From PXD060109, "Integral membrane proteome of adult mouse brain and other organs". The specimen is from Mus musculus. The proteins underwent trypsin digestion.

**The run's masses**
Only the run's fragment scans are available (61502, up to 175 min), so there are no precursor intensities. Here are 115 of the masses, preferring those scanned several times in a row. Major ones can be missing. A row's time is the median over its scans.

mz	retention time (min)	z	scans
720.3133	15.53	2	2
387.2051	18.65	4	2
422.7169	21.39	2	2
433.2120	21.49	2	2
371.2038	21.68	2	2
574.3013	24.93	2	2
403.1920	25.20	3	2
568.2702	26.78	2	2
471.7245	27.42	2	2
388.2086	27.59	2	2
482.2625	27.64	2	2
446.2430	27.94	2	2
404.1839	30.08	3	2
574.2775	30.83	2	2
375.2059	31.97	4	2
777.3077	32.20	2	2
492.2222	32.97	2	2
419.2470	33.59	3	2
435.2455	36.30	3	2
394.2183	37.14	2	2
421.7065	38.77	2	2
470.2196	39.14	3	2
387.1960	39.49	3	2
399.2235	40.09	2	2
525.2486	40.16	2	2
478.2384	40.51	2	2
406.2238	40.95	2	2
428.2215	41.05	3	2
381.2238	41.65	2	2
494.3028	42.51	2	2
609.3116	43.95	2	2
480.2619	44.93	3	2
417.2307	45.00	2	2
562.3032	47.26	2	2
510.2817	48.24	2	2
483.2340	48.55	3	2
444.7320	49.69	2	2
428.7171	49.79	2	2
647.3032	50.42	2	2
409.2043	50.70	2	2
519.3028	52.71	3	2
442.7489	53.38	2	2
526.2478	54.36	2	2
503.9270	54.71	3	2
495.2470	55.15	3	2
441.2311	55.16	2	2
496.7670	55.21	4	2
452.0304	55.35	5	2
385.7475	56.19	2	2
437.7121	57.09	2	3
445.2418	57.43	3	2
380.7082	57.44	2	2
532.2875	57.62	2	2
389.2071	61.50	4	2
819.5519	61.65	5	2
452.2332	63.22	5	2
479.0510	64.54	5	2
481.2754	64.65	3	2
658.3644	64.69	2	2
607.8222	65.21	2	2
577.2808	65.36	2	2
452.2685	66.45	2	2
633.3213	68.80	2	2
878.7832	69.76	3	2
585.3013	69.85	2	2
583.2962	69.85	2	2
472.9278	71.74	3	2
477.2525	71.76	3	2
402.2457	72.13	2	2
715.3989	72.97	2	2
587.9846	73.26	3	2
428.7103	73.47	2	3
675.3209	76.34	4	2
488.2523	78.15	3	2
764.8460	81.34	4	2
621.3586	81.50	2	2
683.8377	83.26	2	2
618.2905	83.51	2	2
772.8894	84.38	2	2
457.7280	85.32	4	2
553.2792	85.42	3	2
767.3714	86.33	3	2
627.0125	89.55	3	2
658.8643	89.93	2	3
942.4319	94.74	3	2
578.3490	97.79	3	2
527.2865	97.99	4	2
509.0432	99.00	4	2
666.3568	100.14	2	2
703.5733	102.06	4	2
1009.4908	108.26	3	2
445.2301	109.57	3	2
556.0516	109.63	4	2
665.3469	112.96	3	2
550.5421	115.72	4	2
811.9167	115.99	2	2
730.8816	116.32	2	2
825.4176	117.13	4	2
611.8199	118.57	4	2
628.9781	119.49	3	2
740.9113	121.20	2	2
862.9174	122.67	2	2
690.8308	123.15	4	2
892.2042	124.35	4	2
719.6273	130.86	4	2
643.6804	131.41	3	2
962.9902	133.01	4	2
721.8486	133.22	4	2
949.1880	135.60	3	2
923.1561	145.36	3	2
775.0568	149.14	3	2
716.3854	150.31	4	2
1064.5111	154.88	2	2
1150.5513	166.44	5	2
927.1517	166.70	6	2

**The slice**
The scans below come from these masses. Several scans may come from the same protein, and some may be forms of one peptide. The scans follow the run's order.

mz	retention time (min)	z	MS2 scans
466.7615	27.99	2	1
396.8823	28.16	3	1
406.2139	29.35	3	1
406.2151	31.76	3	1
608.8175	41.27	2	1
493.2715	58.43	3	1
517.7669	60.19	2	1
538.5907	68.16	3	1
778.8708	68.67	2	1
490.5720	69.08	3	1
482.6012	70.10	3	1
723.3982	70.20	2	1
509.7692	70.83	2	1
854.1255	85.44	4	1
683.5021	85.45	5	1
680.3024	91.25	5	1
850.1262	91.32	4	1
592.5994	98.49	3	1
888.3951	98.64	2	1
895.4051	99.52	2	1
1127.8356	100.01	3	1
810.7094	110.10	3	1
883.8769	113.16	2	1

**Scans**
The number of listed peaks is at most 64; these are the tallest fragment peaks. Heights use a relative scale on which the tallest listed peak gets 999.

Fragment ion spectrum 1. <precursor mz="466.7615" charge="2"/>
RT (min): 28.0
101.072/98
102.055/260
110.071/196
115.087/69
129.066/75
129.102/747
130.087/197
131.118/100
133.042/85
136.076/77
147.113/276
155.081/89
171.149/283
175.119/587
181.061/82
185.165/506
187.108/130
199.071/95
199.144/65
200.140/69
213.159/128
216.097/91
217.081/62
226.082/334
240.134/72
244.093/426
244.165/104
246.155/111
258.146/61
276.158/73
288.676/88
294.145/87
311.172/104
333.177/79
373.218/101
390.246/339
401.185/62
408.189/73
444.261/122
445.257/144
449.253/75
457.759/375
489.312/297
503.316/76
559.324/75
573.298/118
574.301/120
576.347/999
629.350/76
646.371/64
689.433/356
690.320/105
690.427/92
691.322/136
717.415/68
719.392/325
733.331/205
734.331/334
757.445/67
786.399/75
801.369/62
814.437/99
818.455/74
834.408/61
Identified fragments:
175.119,y1
390.246,y3
489.312,y4
576.347,y5
288.676,y5++
689.433,y6
244.093,b2
373.218,y3-NH3
559.324,y5-NH3
226.082,b2-H2O
102.055,a1
216.097,a2
457.759,parent-H2O++
Rank 1: ENISVSKR [99%]
Source protein: Sodium/potassium-transporting ATPase subunit alpha-2 (Atp1a2, Q6PIE5)

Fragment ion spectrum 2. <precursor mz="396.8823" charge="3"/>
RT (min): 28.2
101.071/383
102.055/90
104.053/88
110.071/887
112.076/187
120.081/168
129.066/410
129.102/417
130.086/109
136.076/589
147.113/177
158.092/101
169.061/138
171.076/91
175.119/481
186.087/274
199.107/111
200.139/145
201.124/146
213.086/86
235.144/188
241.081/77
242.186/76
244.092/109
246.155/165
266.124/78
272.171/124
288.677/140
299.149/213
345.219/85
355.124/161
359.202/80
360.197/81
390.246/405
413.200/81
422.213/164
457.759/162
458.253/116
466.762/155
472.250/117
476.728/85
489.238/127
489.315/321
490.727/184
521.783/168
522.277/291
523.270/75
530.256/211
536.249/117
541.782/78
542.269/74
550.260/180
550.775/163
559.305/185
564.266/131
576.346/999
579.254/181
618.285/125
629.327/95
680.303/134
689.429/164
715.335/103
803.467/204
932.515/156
Compared with scan 1, the neutral mass is about 256.12 Da heavier. The peaks in common include that scan's y1, y3, y4, y5, y5++ and y6.
Identified fragments:
175.119,y1
390.246,y3
489.315,y4
576.346,y5
288.677,y5++
689.429,y6
345.219,y6++
803.467,y7
932.515,y8
466.762,y8++
559.305,y10++
129.066,b2
158.092,y1-NH3
457.759,y8-H2O++
458.253,y8-NH3++
521.783,y9-H2O++
522.277,y9-NH3++
101.071,a2
102.055,imm E
Rank 1: AGQENISVSKR [99%]
Source protein: Sodium/potassium-transporting ATPase subunit alpha-2 (Atp1a2, Q6PIE5)

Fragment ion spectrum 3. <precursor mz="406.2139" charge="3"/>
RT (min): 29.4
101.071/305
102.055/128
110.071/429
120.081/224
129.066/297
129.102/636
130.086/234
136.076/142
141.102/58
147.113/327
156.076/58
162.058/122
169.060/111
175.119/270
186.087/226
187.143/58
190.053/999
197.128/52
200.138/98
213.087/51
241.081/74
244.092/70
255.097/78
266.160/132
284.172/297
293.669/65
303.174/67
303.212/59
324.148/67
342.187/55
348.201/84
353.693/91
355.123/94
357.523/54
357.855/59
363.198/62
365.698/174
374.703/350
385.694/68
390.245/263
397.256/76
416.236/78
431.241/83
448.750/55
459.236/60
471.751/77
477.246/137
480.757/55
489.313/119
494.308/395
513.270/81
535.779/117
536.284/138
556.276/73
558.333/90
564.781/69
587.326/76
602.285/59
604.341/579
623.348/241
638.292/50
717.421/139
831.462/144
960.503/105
Relative to scan 2, this peptide measures about 27.99 Da heavier. Shared peaks include that scan's b2, y1, y3 and y4. Moved by the same mass, divided by the ion's charge: that scan's y5 to 604.341, y6 to 717.421, y7 to 831.462, y8 to 960.503, y8++ to 480.757.
Identified fragments:
175.119,y1
303.212,y2
390.245,y3
489.313,y4
604.341,y5
717.421,y6
831.462,y7
416.236,y7++
960.503,y8
480.757,y8++
129.066,b2
293.669,y5-H2O++
471.751,y8-H2O++
535.779,y9-H2O++
564.781,y10-NH3++
101.071,a2
102.055,imm E
536.284,y9-H2O++ isotope
Rank 1: AGQENIS(+27.99)VSKR [90%]
Source protein: Sodium/potassium-transporting ATPase subunit alpha-2 (Atp1a2, Q6PIE5)

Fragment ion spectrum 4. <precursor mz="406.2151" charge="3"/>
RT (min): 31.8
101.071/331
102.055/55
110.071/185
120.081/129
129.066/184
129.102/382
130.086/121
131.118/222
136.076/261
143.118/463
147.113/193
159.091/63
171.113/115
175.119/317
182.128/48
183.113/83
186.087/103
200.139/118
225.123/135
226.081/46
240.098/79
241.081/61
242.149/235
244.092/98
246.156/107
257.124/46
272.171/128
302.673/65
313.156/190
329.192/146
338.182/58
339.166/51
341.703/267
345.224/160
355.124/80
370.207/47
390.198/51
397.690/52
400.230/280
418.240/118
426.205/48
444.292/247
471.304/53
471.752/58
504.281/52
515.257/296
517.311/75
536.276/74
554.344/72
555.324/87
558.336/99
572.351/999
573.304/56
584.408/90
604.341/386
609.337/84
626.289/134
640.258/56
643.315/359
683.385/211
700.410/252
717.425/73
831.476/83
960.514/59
Same precursor as scan 3, but 2 min later. A modification may sit on another residue here, which would move the fragments between the two sites. Recurring here: that scan's b2, y1, y5, y6, y7 and y8.
Identified fragments:
175.119,y1
418.240,y3
517.311,y4
604.341,y5
302.673,y5++
717.425,y6
831.476,y7
960.514,y8
573.304,y10++
129.066,b2
257.124,b3
400.230,y3-H2O
700.410,y6-NH3
471.752,y8-H2O++
536.276,y9-NH3++
240.098,b3-NH3
101.071,a2
102.055,imm E
Rank 1: AGQENISVS(+27.99)KR [85%]; else AGQENISVSK(+27.99)R [5%]
The site of the modification is ambiguous.
Source protein: Sodium/potassium-transporting ATPase subunit alpha-2 (Atp1a2, Q6PIE5)

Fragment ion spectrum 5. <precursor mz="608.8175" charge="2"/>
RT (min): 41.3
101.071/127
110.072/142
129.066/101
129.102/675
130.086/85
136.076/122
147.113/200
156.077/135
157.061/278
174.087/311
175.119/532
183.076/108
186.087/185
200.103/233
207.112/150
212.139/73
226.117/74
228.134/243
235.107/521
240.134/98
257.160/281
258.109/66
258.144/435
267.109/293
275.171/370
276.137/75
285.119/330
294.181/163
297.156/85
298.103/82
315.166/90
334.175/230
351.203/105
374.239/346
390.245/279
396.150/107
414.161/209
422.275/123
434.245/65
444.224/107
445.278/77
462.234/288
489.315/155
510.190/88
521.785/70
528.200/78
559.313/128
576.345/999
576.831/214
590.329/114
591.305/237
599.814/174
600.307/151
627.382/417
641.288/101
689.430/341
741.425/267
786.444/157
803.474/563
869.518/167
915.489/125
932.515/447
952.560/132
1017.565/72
Same neutral mass as scan 3, at another charge, but 12 min later. A modification may sit on another residue here, which would move the fragments between the two sites. Shared peaks include scan 3's y1, y3 and y4.
Identified fragments:
175.119,y1
390.245,y3
489.315,y4
576.345,y5
689.430,y6
803.474,y7
932.515,y8
157.061,b2
285.119,b3
414.161,b4
528.200,b5
641.288,b6
786.444,y7-NH3
915.489,y8-NH3
521.785,y9-H2O++
267.109,b3-H2O
396.150,b4-H2O
510.190,b5-H2O
129.066,a2
599.814,parent-H2O++
600.307,parent-NH3++
186.087,internal GQ
228.134,internal NI
258.109,internal QE
297.156,internal NIS-H2O
315.166,internal NIS
101.071,imm Q
Rank 1: (+27.99)-AGQENISVSKR [80%]
Source protein: Sodium/potassium-transporting ATPase subunit alpha-2 (Atp1a2, Q6PIE5), if the peptide is right

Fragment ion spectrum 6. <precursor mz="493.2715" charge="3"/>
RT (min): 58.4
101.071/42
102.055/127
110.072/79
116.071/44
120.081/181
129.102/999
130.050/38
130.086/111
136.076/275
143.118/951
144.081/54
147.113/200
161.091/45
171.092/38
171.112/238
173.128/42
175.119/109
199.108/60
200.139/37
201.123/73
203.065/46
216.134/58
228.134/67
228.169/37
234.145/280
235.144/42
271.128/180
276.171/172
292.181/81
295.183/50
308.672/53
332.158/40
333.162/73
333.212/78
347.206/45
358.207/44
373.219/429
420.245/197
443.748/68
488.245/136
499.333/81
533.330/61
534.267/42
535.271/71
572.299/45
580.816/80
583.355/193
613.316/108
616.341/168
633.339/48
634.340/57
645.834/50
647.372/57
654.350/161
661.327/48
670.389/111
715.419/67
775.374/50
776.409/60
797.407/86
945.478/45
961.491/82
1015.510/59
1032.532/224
Identified fragments:
147.113,y1
234.145,y2
333.212,y3
420.245,y4
533.330,y5
647.372,y6
776.409,y7
961.491,y9
1032.532,y10
580.816,y11++
654.350,y12++
171.112,b2
945.478,b9
129.102,y1-H2O
130.086,y1-NH3
216.134,y2-H2O
1015.510,y10-NH3
572.299,y11-NH3++
645.834,y12-NH3++
143.118,a2
173.128,internal IS-CO
200.139,internal KA
201.123,internal IS
228.134,internal NI
276.171,internal FK
347.206,internal FKA
101.071,imm Q
102.055,imm E
120.081,imm F
Rank 1: AVFKAGQENISVSK [99%]
Source protein: Sodium/potassium-transporting ATPase subunit alpha-2 (Atp1a2, Q6PIE5)

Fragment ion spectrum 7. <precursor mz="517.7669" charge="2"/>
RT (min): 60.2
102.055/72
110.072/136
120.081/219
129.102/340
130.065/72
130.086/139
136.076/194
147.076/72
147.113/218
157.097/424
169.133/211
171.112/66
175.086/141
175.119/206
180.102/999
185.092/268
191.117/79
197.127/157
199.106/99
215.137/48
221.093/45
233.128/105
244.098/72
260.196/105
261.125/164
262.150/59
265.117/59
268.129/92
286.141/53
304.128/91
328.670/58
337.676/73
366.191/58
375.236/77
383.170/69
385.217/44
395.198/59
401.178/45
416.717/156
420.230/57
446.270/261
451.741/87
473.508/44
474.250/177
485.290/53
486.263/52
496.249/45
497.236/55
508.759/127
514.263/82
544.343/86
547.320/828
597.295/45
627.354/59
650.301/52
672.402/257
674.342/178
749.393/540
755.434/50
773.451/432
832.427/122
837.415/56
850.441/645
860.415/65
Identified fragments:
175.119,y1
262.150,y2
375.236,y3
446.270,y4
547.320,y5
749.393,y6
850.441,y7
474.250,y8++
185.092,b2
286.141,b3
860.415,b8
366.191,y6-H2O++
832.427,y7-H2O
416.717,y7-H2O++
268.129,b3-H2O
157.097,a2
508.759,parent-H2O++
171.112,internal PT-CO
199.106,internal PT
304.128,internal TW(+15.99)
Rank 1: SPTW(+15.99)TALSR [90%]
Source protein: Sodium/potassium-transporting ATPase subunit alpha-2 (Atp1a2, Q6PIE5)

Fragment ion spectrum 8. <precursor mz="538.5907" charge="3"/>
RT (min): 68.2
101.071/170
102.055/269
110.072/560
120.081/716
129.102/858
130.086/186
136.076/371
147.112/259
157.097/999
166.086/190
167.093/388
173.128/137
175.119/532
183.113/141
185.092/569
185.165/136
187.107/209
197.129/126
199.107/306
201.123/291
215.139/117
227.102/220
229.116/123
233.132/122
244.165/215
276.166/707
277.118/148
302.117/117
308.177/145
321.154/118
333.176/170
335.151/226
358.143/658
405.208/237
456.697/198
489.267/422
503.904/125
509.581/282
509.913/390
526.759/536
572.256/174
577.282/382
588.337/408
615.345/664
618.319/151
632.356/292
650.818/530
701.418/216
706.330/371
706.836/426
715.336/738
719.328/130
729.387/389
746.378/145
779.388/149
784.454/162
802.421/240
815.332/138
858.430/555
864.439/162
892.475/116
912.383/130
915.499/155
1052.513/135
Identified fragments:
175.119,y1
276.166,y2
405.208,y3
615.345,y5
308.177,y5++
729.387,y6
858.430,y7
1052.513,y8
526.759,y8++
577.282,y9++
650.818,y10++
715.336,y11++
509.581,y12+++
185.092,b2
706.330,y11-H2O++
157.097,a2
199.107,internal PE-CO
227.102,internal PE
277.118,internal EF
102.055,imm E
110.072,imm H
120.081,imm F
509.913,y12+++ isotope
706.836,y11-H2O++ isotope
Rank 1: SPEFTH(+57.02)ENPLETR [90%]
Source protein: Sodium/potassium-transporting ATPase subunit alpha-2 (Atp1a2, Q6PIE5)

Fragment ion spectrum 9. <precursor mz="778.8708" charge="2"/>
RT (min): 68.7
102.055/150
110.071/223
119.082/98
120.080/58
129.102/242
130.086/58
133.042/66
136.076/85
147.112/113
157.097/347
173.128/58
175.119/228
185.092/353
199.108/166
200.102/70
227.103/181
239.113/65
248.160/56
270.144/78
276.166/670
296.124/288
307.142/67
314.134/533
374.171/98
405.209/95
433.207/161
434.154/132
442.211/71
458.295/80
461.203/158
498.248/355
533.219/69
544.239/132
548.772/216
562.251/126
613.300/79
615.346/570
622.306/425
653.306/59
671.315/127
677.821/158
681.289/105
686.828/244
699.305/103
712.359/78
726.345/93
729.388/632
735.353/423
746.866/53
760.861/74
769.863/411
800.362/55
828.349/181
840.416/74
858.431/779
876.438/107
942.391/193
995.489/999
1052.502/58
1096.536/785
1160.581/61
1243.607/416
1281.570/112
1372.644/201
Relative to scan 8, this peptide measures about 57.02 Da lighter. Recurring here: that scan's b2, y1, y2, y3, y5, y6 and y7. Moved by the same mass, divided by the ion's charge: that scan's y8 to 995.489, y8++ to 498.248, y9++ to 548.772, y10++ to 622.306, y11++ to 686.828.
Identified fragments:
175.119,y1
276.166,y2
405.209,y3
615.346,y5
729.388,y6
858.431,y7
995.489,y8
498.248,y8++
1096.536,y9
548.772,y9++
1243.607,y10
622.306,y10++
1372.644,y11
686.828,y11++
735.353,y12++
185.092,b2
314.134,b3
461.203,b4
562.251,b5
699.305,b6
828.349,b7
942.391,b8
1281.570,b11
712.359,y6-NH3
840.416,y7-H2O
613.300,y10-H2O++
677.821,y11-H2O++
726.345,y12-H2O++
296.124,b3-H2O
544.239,b5-H2O
157.097,a2
433.207,a4
671.315,a6
769.863,parent-H2O++
199.108,internal PE-CO
227.103,internal PE
239.113,internal TH
374.171,internal PEF
102.055,imm E
110.071,imm H
120.080,imm F
Rank 1: SPEFTHENPLETR [99%]
Source protein: Sodium/potassium-transporting ATPase subunit alpha-2 (Atp1a2, Q6PIE5)

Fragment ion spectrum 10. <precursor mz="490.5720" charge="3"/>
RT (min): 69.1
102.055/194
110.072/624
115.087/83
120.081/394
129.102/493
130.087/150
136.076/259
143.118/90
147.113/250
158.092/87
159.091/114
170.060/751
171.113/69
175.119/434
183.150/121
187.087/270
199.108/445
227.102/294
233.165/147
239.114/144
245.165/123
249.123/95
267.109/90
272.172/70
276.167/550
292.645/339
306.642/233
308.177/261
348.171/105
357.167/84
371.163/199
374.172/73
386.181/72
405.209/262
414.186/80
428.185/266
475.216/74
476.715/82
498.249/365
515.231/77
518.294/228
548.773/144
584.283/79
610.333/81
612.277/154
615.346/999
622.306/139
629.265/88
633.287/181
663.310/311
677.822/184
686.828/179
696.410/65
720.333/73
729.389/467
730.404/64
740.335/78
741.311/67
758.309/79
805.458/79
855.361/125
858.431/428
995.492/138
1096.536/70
Against scan 9, this peptide measures about 87.03 Da lighter. The peaks in common include that scan's y6, y7, y8, y8++, y9, y9++, y10++ and y11++. Moved by the same mass: that scan's b3 to 227.102 (b2 here), b4 to 374.172 (b3 here), b5 to 475.216 (b4 here), b6 to 612.277 (b5 here), b8 to 855.361 (b7 here).
Identified fragments:
175.119,y1
276.167,y2
405.209,y3
518.294,y4
615.346,y5
308.177,y5++
729.389,y6
858.431,y7
995.492,y8
498.249,y8++
1096.536,y9
548.773,y9++
622.306,y10++
686.828,y11++
227.102,b2
374.172,b3
475.216,b4
612.277,b5
306.642,b5++
371.163,b6++
855.361,b7
428.185,b7++
476.715,b8++
158.092,y1-NH3
677.822,y11-H2O++
199.108,a2
584.283,a5
239.114,internal TH
249.123,internal FT
267.109,internal HE
386.181,internal FTH
102.055,imm E
110.072,imm H
120.081,imm F
Rank 1: PEFTHENPLETR [99%]
Source protein: Sodium/potassium-transporting ATPase subunit alpha-2 (Atp1a2, Q6PIE5)

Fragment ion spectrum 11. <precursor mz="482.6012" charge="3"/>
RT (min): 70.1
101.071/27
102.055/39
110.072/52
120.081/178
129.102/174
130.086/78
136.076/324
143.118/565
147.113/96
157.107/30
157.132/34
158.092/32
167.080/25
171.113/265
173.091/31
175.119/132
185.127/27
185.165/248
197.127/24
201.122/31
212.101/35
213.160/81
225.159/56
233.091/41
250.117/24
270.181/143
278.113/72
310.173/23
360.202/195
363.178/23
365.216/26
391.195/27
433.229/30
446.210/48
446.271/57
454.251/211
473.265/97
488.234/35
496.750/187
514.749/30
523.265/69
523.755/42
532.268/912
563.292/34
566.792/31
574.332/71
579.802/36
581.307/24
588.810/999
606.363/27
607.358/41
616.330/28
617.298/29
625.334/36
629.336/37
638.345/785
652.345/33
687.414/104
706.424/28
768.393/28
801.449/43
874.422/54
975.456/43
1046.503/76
Identified fragments:
175.119,y1
363.178,y3
563.292,y5
360.202,y6++
496.750,y9++
532.268,y10++
588.810,y11++
638.345,y12++
171.113,b2
270.181,b3
157.107,y1-H2O
158.092,y1-NH3
874.422,y8-NH3
488.234,y9-NH3++
1046.503,y10-NH3
523.265,y10-H2O++
523.755,y10-NH3++
579.802,y11-H2O++
629.336,y12-H2O++
143.118,a2
157.132,internal IA-CO
173.091,internal AT
185.127,internal IA
185.165,internal IV-CO
201.122,internal TV
213.160,internal IV
Rank 1: GIVIATGDRTVMGR [99%]
Source protein: Sodium/potassium-transporting ATPase subunit alpha-2 (Atp1a2, Q6PIE5)
Another precursor seems to contribute: YNLQSALR (2+), giving b2 278.113, b3 391.195, y4 446.271, y5 574.332, y6 687.414

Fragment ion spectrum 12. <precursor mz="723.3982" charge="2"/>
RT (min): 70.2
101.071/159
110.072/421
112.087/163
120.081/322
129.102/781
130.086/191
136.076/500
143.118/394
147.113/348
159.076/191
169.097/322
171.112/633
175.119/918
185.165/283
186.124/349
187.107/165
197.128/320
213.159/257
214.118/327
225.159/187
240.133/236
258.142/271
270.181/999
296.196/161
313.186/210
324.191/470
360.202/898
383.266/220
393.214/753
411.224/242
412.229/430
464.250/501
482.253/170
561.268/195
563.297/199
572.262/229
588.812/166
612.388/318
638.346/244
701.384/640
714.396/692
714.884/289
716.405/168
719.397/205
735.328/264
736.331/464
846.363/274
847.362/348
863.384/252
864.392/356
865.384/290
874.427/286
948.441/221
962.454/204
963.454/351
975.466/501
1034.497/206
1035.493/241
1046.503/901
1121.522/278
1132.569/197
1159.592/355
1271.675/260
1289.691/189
Same neutral mass as scan 11, in a different charge state and at about the same time. Shared peaks include scan 11's b2, b3, y1, y5, y11++ and y12++.
Identified fragments:
175.119,y1
563.297,y5
719.397,y6
588.812,y11++
638.346,y12++
171.112,b2
270.181,b3
383.266,b4
1271.675,b13
701.384,y6-H2O
874.427,y8-NH3
975.466,y9-NH3
1046.503,y10-NH3
1159.592,y11-NH3
143.118,a2
714.396,parent-H2O++
714.884,parent-NH3++
112.087,imm R-NH3
Rank 1: GIVIATGDRTVMGR [90%]
Source protein: Sodium/potassium-transporting ATPase subunit alpha-2 (Atp1a2, Q6PIE5)

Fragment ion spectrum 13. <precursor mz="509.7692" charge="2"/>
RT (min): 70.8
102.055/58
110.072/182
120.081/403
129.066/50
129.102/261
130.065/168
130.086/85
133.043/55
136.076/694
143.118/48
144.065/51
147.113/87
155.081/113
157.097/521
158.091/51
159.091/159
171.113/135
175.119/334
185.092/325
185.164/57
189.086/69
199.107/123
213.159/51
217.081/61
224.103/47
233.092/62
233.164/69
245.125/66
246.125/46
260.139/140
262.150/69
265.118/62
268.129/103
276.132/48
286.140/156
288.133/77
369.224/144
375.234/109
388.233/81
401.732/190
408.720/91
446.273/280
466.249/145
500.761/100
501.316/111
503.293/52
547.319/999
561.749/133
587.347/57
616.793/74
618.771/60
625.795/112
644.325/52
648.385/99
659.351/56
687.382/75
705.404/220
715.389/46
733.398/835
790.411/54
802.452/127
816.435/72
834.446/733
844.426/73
Against scan 7, the neutral mass is about 16.00 Da lighter. The peaks in common include scan 7's b2, b3, y1, y2, y3, y4 and y5. Shifted by that mass, divided by the ion's charge: scan 7's b8 to 844.426, y6 to 733.398, y7 to 834.446, y8++ to 466.249.
Identified fragments:
175.119,y1
262.150,y2
375.234,y3
446.273,y4
547.319,y5
733.398,y6
834.446,y7
466.249,y8++
185.092,b2
286.140,b3
844.426,b8
158.091,y1-NH3
245.125,y2-NH3
715.389,y6-H2O
816.435,y7-H2O
408.720,y7-H2O++
268.129,b3-H2O
157.097,a2
500.761,parent-H2O++
171.113,internal PT-CO
199.107,internal PT
260.139,internal TW-CO
288.133,internal TW
159.091,imm W
Rank 1: SPTWTALSR [99%]
Source protein: Sodium/potassium-transporting ATPase subunit alpha-2 (Atp1a2, Q6PIE5)

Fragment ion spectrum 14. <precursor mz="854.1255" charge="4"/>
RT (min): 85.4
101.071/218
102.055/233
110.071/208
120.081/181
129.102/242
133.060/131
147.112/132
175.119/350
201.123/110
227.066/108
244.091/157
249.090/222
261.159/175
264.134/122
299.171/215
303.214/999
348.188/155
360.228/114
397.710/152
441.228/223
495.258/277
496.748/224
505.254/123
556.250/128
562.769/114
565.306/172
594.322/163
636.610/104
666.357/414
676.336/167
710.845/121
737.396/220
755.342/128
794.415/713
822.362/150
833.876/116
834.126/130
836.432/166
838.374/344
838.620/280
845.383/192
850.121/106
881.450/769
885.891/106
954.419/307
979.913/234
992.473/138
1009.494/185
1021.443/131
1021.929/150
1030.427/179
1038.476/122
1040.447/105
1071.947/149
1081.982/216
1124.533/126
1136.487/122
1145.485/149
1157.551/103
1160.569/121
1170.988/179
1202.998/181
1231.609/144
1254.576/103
Identified fragments:
175.119,y1
303.214,y2
565.306,y4
666.357,y5
737.396,y6
794.415,y7
397.710,y7++
881.450,y8
441.228,y8++
1009.494,y9
505.254,y9++
1124.533,y10
562.769,y10++
885.891,y16++
954.419,y17++
636.610,y17+++
249.090,b2
556.250,b5
822.362,b13++
979.913,b16++
1030.427,b17++
1145.485,b19++
1202.998,b20++
992.473,y9-NH3
496.748,y9-NH3++
1021.443,b17-H2O++
1021.929,b17-NH3++
1071.947,b18-H2O++
1136.487,b19-H2O++
201.123,internal TV
244.091,internal DQ
101.071,imm Q
102.055,imm E
110.071,imm H
120.081,imm F
Rank 1: M(+15.99)TVAHM(+15.99)WFDNQIHEADTTEDQSGATFDKR [99%]
Source protein: Sodium/potassium-transporting ATPase subunit alpha-2 (Atp1a2, Q6PIE5)

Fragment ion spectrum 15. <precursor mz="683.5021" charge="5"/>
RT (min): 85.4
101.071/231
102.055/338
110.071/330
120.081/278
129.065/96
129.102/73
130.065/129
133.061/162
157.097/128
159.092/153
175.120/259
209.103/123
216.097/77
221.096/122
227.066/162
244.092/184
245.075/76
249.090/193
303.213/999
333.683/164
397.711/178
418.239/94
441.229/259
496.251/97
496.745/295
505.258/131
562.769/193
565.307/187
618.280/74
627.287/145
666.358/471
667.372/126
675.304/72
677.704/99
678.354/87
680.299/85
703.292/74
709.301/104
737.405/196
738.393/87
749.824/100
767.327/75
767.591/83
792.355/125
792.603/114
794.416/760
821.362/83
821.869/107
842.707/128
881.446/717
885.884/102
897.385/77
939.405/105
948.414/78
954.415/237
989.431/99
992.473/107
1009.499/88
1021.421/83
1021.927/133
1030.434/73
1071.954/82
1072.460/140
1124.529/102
Same neutral mass as scan 14, in a different charge state and at about the same time. Shared peaks include that scan's y8, y8++, y9, y9++, y10, y10++, y16++ and y17++.
Identified fragments:
175.120,y1
303.213,y2
418.239,y3
565.307,y4
666.358,y5
333.683,y5++
737.405,y6
794.416,y7
397.711,y7++
881.446,y8
441.229,y8++
1009.499,y9
505.258,y9++
1124.529,y10
562.769,y10++
627.287,y11++
821.362,y15++
885.884,y16++
954.415,y17++
249.090,b2
703.292,b6
1030.434,b17++
992.473,y9-NH3
496.251,y9-H2O++
496.745,y9-NH3++
618.280,y11-H2O++
1021.421,b17-H2O++
1021.927,b17-NH3++
1071.954,b18-H2O++
1072.460,b18-NH3++
221.096,a2
129.065,internal GA
209.103,internal AH
216.097,internal QS
227.066,internal ED-H2O
244.092,internal DQ
245.075,internal ED
101.071,imm Q
102.055,imm E
110.071,imm H
120.081,imm F
159.092,imm W
821.869,y15++ isotope
Rank 1: M(+15.99)TVAHM(+15.99)WFDNQIHEADTTEDQSGATFDKR [99%]
Source protein: Sodium/potassium-transporting ATPase subunit alpha-2 (Atp1a2, Q6PIE5)

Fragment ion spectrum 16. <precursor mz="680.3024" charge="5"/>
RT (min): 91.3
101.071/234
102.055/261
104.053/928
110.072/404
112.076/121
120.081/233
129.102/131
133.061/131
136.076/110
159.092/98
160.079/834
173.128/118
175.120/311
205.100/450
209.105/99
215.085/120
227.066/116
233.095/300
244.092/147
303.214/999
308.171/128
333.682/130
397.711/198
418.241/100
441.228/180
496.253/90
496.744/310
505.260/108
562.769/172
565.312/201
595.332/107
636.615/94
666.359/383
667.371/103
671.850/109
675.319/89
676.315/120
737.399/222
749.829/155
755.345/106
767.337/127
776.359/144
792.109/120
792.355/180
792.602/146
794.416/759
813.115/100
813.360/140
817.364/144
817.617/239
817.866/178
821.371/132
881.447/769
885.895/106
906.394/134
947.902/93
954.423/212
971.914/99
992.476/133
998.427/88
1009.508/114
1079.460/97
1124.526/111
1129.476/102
Against scan 14, this peptide measures about 16.00 Da lighter. The peaks in common include scan 14's y8++, y9, y9++, y10, y10++, y16++, y17++ and y17+++. Moved by the same mass, divided by the ion's charge: that scan's b2 to 233.095, b16++ to 971.914.
Identified fragments:
175.120,y1
303.214,y2
418.241,y3
565.312,y4
666.359,y5
333.682,y5++
737.399,y6
794.416,y7
397.711,y7++
881.447,y8
441.228,y8++
1009.508,y9
505.260,y9++
1124.526,y10
562.769,y10++
821.371,y15++
885.895,y16++
954.423,y17++
636.615,y17+++
233.095,b2
971.914,b16++
992.476,y9-NH3
496.253,y9-H2O++
496.744,y9-NH3++
215.085,b2-H2O
205.100,a2
209.105,internal AH
244.092,internal DQ
308.171,internal VAH
101.071,imm Q
102.055,imm E
104.053,imm M
110.072,imm H
120.081,imm F
159.092,imm W
Rank 1: MTVAHM(+15.99)WFDNQIHEADTTEDQSGATFDKR [98%]
Source protein: Sodium/potassium-transporting ATPase subunit alpha-2 (Atp1a2, Q6PIE5)

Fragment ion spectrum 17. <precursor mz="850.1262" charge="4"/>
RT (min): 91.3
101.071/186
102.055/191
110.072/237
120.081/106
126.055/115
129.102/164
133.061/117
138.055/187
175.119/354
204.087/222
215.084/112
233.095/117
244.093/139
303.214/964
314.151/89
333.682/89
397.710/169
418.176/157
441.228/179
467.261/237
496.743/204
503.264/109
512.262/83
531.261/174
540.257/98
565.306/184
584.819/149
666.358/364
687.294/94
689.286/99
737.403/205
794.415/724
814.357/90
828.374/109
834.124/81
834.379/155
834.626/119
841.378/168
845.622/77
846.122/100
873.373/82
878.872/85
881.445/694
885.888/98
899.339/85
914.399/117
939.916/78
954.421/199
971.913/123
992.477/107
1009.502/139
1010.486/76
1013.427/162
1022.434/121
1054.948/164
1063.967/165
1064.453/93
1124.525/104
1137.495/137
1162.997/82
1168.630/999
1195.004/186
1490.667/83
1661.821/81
The same neutral mass as scan 16, in a different charge state and at about the same time. The peaks in common include scan 16's y7, y7++, y8, y8++, y9, y10, y16++ and y17++.
Identified fragments:
175.119,y1
303.214,y2
565.306,y4
666.358,y5
333.682,y5++
737.403,y6
794.415,y7
397.710,y7++
881.445,y8
441.228,y8++
1009.502,y9
1124.525,y10
885.888,y16++
954.421,y17++
233.095,b2
540.257,b5
687.294,b6
873.373,b7
689.286,b11++
1490.667,b12
814.357,b13++
878.872,b14++
914.399,b15++
971.913,b16++
1022.434,b17++
1137.495,b19++
1195.004,b20++
992.477,y9-NH3
496.743,y9-NH3++
215.084,b2-H2O
314.151,b3-H2O
1013.427,b17-H2O++
1063.967,b18-H2O++
1064.453,b18-NH3++
512.262,a5
834.124,parent-CH4SO++++
845.622,parent-H2O++++
244.093,internal DQ
101.071,imm Q
102.055,imm E
110.072,imm H
120.081,imm F
834.379,parent-CH4SO++++ isotope
834.626,parent-CH4SO++++ 2nd isotope
Rank 1: MTVAHM(+15.99)WFDNQIHEADTTEDQSGATFDKR [99%]
Source protein: Sodium/potassium-transporting ATPase subunit alpha-2 (Atp1a2, Q6PIE5)

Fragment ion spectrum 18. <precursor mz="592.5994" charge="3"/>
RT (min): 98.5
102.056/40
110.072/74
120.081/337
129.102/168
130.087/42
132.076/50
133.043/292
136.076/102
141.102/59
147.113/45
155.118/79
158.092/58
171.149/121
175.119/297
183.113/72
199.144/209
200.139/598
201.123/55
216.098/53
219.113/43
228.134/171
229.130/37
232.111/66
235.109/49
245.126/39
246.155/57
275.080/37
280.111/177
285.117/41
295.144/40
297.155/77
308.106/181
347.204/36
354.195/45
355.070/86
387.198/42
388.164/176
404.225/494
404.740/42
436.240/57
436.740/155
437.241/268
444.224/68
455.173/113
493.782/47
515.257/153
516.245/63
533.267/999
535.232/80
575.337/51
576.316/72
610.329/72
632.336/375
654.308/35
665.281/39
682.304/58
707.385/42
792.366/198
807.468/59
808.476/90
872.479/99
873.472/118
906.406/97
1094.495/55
Identified fragments:
175.119,y1
246.155,y2
347.204,y3
404.225,y4
533.267,y5
632.336,y6
792.366,y7
906.406,y8
1094.495,y10
228.134,b2
388.164,b3
535.232,b4
682.304,b5
158.092,y1-NH3
229.130,y2-NH3
387.198,y4-NH3
515.257,y5-H2O
516.245,y5-NH3
665.281,b5-NH3
200.139,a2
654.308,a5
216.098,internal TN
235.109,internal FS
275.080,internal NC(+57.02)
280.111,internal C(+57.02)F-CO
295.144,internal FF
308.106,internal C(+57.02)F
455.173,internal C(+57.02)FF
102.056,imm E
120.081,imm F
133.043,imm C(cam)
Rank 1: NIC(+57.02)FFSTNC(+57.02)VEGTAR [99%]
Source protein: Sodium/potassium-transporting ATPase subunit alpha-2 (Atp1a2, Q6PIE5)

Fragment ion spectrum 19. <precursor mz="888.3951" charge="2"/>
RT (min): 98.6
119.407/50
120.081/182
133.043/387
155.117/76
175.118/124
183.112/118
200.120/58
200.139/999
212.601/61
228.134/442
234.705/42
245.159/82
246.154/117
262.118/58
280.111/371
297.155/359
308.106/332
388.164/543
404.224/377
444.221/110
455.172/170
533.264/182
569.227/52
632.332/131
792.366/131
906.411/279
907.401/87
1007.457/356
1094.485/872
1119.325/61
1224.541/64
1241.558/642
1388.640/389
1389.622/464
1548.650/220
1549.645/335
The same neutral mass as scan 18, in a different charge state and at about the same time. Shared peaks include that scan's y1, y2, y4, y5, y6, y7, y8 and y10.
Identified fragments:
175.118,y1
246.154,y2
404.224,y4
533.264,y5
632.332,y6
792.366,y7
906.411,y8
1007.457,y9
1094.485,y10
1241.558,y11
1388.640,y12
1548.650,y13
228.134,b2
388.164,b3
1224.541,y11-NH3
200.139,a2
280.111,internal C(+57.02)F-CO
308.106,internal C(+57.02)F
455.172,internal C(+57.02)FF
120.081,imm F
133.043,imm C(cam)
1549.645,y13 isotope
Rank 1: NIC(+57.02)FFSTNC(+57.02)VEGTAR [99%]
Source protein: Sodium/potassium-transporting ATPase subunit alpha-2 (Atp1a2, Q6PIE5)

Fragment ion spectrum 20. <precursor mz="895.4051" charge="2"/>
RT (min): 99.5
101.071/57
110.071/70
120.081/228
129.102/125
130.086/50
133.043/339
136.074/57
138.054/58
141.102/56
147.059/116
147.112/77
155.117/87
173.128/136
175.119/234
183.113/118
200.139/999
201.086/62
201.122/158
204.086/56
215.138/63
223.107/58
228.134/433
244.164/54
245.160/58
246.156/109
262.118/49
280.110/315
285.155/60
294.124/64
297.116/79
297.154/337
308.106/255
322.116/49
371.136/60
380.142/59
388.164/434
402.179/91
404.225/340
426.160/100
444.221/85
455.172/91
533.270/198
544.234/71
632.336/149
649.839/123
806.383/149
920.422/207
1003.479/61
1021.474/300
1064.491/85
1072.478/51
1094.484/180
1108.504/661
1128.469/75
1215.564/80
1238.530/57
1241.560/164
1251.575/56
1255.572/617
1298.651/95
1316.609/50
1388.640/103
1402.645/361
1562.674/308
Relative to scan 18, the neutral mass is about 14.02 Da heavier. Recurring here: scan 18's b2, b3, y1, y2, y4, y5 and y6. Moved by the same mass: that scan's y7 to 806.383, y8 to 920.422, y10 to 1108.504.
Identified fragments:
175.119,y1
246.156,y2
404.225,y4
533.270,y5
632.336,y6
806.383,y7
920.422,y8
1021.474,y9
1108.504,y10
1255.572,y11
1402.645,y12
1562.674,y13
228.134,b2
388.164,b3
371.136,b3-NH3
200.139,a2
280.110,internal C(+57.02)F-CO
308.106,internal C(+57.02)F
455.172,internal C(+57.02)FF
120.081,imm F
133.043,imm C(cam)
Rank 1: NIC(+57.02)FFSTNC(+71.04)VEGTAR [90%]
Source protein: Sodium/potassium-transporting ATPase subunit alpha-2 (Atp1a2, Q6PIE5)

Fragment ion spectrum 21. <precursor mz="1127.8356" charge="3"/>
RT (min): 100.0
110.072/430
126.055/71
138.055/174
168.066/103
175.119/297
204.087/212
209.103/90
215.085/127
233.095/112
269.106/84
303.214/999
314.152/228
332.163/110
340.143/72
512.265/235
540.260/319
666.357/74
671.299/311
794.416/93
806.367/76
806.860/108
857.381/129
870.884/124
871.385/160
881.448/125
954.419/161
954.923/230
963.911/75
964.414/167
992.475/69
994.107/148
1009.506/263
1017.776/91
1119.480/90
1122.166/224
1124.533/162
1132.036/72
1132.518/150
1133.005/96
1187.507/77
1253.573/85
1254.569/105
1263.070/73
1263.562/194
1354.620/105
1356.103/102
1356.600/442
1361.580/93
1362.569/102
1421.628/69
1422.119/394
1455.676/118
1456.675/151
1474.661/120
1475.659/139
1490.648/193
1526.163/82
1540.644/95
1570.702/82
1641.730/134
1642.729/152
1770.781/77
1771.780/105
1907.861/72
Compared with scan 16, the neutral mass is about 15.99 Da lighter. Shared peaks include that scan's y1, y2, y5, y7, y8, y9, y10 and y17++. Moved by the same mass, divided by the ion's charge: scan 16's b16++ to 963.911.
Identified fragments:
175.119,y1
303.214,y2
666.357,y5
794.416,y7
881.448,y8
1009.506,y9
1124.533,y10
1253.573,y11
1354.620,y12
1455.676,y13
1570.702,y14
1641.730,y15
1770.781,y16
1907.861,y17
954.419,y17++
1263.070,y22++
1356.103,y23++
1421.628,y24++
233.095,b2
332.163,b3
540.260,b5
671.299,b6
857.381,b7
1119.480,b9
1361.580,b11
1474.661,b12
806.367,b13++
870.884,b14++
963.911,b16++
992.475,y9-NH3
215.085,b2-H2O
314.152,b3-H2O
954.923,b16-H2O++
512.265,a5
1122.166,parent-NH3+++
209.103,internal AH
269.106,internal HM
340.143,internal AHM
110.072,imm H
871.385,b14++ isotope
964.414,b16++ isotope
1254.569,y11 isotope
1263.562,y22++ isotope
1456.675,y13 isotope
1475.659,b12 isotope
1642.729,y15 isotope
1771.780,y16 isotope
Rank 1: MTVAHMWFDNQIHEADTTEDQSGATFDKR [99%]
Source protein: Sodium/potassium-transporting ATPase subunit alpha-2 (Atp1a2, Q6PIE5)

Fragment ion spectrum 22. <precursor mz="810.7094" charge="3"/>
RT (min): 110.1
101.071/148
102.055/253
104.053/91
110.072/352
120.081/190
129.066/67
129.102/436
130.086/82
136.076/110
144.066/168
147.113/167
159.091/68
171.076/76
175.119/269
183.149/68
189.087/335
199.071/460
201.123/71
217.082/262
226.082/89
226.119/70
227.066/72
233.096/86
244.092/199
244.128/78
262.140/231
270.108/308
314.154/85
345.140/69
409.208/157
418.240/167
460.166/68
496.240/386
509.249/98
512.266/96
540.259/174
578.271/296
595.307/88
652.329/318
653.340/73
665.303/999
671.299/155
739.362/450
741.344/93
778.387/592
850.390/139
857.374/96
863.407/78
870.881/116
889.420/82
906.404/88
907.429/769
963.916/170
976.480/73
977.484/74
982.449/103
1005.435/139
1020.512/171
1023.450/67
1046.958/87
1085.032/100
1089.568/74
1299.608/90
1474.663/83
Identified fragments:
175.119,y1
418.240,y4
578.271,y5
665.303,y6
778.387,y7
907.429,y8
1020.512,y9
1299.608,y11
217.082,b2
345.140,b4
460.166,b5
889.420,y8-H2O
199.071,b2-H2O
270.108,b3-H2O
189.087,a2
101.071,internal AG-CO
129.066,internal AG
201.123,internal LS
226.119,internal GSV-H2O
244.092,internal AGD
244.128,internal GSV
102.055,imm E
Rank 1: DTAGDASESALLKC(+47.98)IELSC(+57.02)GSVR [85%]
Source protein: Sodium/potassium-transporting ATPase subunit alpha-2 (Atp1a2, Q6PIE5)

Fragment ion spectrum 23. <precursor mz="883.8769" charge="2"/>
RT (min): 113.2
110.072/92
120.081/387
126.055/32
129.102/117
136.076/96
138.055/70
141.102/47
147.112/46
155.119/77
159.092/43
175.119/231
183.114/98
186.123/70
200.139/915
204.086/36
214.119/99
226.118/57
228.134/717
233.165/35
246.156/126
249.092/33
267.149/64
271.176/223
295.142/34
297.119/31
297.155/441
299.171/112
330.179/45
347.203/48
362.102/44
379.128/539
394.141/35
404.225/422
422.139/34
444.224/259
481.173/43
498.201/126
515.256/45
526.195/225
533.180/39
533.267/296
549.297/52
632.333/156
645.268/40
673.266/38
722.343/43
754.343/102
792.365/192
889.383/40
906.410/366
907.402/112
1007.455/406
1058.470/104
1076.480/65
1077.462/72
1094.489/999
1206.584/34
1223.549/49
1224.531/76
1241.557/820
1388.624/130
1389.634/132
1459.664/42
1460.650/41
Compared with scan 19, this peptide measures about 9.04 Da lighter. Recurring here: scan 19's y5, y6, y7, y8, y9, y10, y11 and y12. Moved by the same mass: that scan's b3 to 379.128.
Identified fragments:
175.119,y1
246.156,y2
347.203,y3
404.225,y4
533.267,y5
632.333,y6
792.365,y7
906.410,y8
1007.455,y9
1094.489,y10
1241.557,y11
1388.624,y12
228.134,b2
379.128,b3
526.195,b4
673.266,b5
330.179,y3-NH3
515.256,y5-H2O
889.383,y8-NH3
1076.480,y10-H2O
1077.462,y10-NH3
1223.549,y11-H2O
1224.531,y11-NH3
362.102,b3-NH3
200.139,a2
498.201,a4
645.268,a5
267.149,internal FF-CO
295.142,internal FF
120.081,imm F
1389.634,y12 isotope
Rank 1: NIC(+47.98)FFSTNC(+57.02)VEGTAR [90%]
Source protein: Sodium/potassium-transporting ATPase subunit alpha-2 (Atp1a2, Q6PIE5)

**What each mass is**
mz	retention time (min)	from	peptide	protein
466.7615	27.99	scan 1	ENISVSKR	Atp1a2
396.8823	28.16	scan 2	AGQENISVSKR	Atp1a2
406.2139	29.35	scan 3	AGQENIS(+27.99)VSKR	Atp1a2
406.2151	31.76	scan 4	AGQENISVS(+27.99)KR (site uncertain)	Atp1a2
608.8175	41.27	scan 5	(+27.99)-AGQENISVSKR (uncertain)	Atp1a2, if the peptide is right
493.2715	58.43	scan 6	AVFKAGQENISVSK	Atp1a2
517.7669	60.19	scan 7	SPTW(+15.99)TALSR	Atp1a2
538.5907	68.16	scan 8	SPEFTH(+57.02)ENPLETR	Atp1a2
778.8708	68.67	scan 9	SPEFTHENPLETR	Atp1a2
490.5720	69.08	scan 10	PEFTHENPLETR	Atp1a2
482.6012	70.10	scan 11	GIVIATGDRTVMGR	Atp1a2
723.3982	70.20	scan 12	GIVIATGDRTVMGR	Atp1a2
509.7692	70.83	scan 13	SPTWTALSR	Atp1a2
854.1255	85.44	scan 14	M(+15.99)TVAHM(+15.99)WFDNQIHEADTTEDQSGATFDKR	Atp1a2
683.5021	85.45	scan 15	M(+15.99)TVAHM(+15.99)WFDNQIHEADTTEDQSGATFDKR	Atp1a2
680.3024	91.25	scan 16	MTVAHM(+15.99)WFDNQIHEADTTEDQSGATFDKR	Atp1a2
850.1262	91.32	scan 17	MTVAHM(+15.99)WFDNQIHEADTTEDQSGATFDKR	Atp1a2
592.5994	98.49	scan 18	NIC(+57.02)FFSTNC(+57.02)VEGTAR	Atp1a2
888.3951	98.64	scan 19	NIC(+57.02)FFSTNC(+57.02)VEGTAR	Atp1a2
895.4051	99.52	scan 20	NIC(+57.02)FFSTNC(+71.04)VEGTAR	Atp1a2
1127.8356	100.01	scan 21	MTVAHMWFDNQIHEADTTEDQSGATFDKR	Atp1a2
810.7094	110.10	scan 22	DTAGDASESALLKC(+47.98)IELSC(+57.02)GSVR	Atp1a2
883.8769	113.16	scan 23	NIC(+47.98)FFSTNC(+57.02)VEGTAR	Atp1a2

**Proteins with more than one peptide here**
- Scans 1, 2, 3, 4, 6, 7, 8, 9, 10, 11, 12, 13, 14, 15, 16, 17, 18, 19, 20, 21, 22 and 23: 10 peptides of Sodium/potassium-transporting ATPase subunit alpha-2 (Atp1a2, Q6PIE5). These scans cover residues 226-267, 384-421 and 429-466 of its 1020 residues. Scan 5 may belong here too.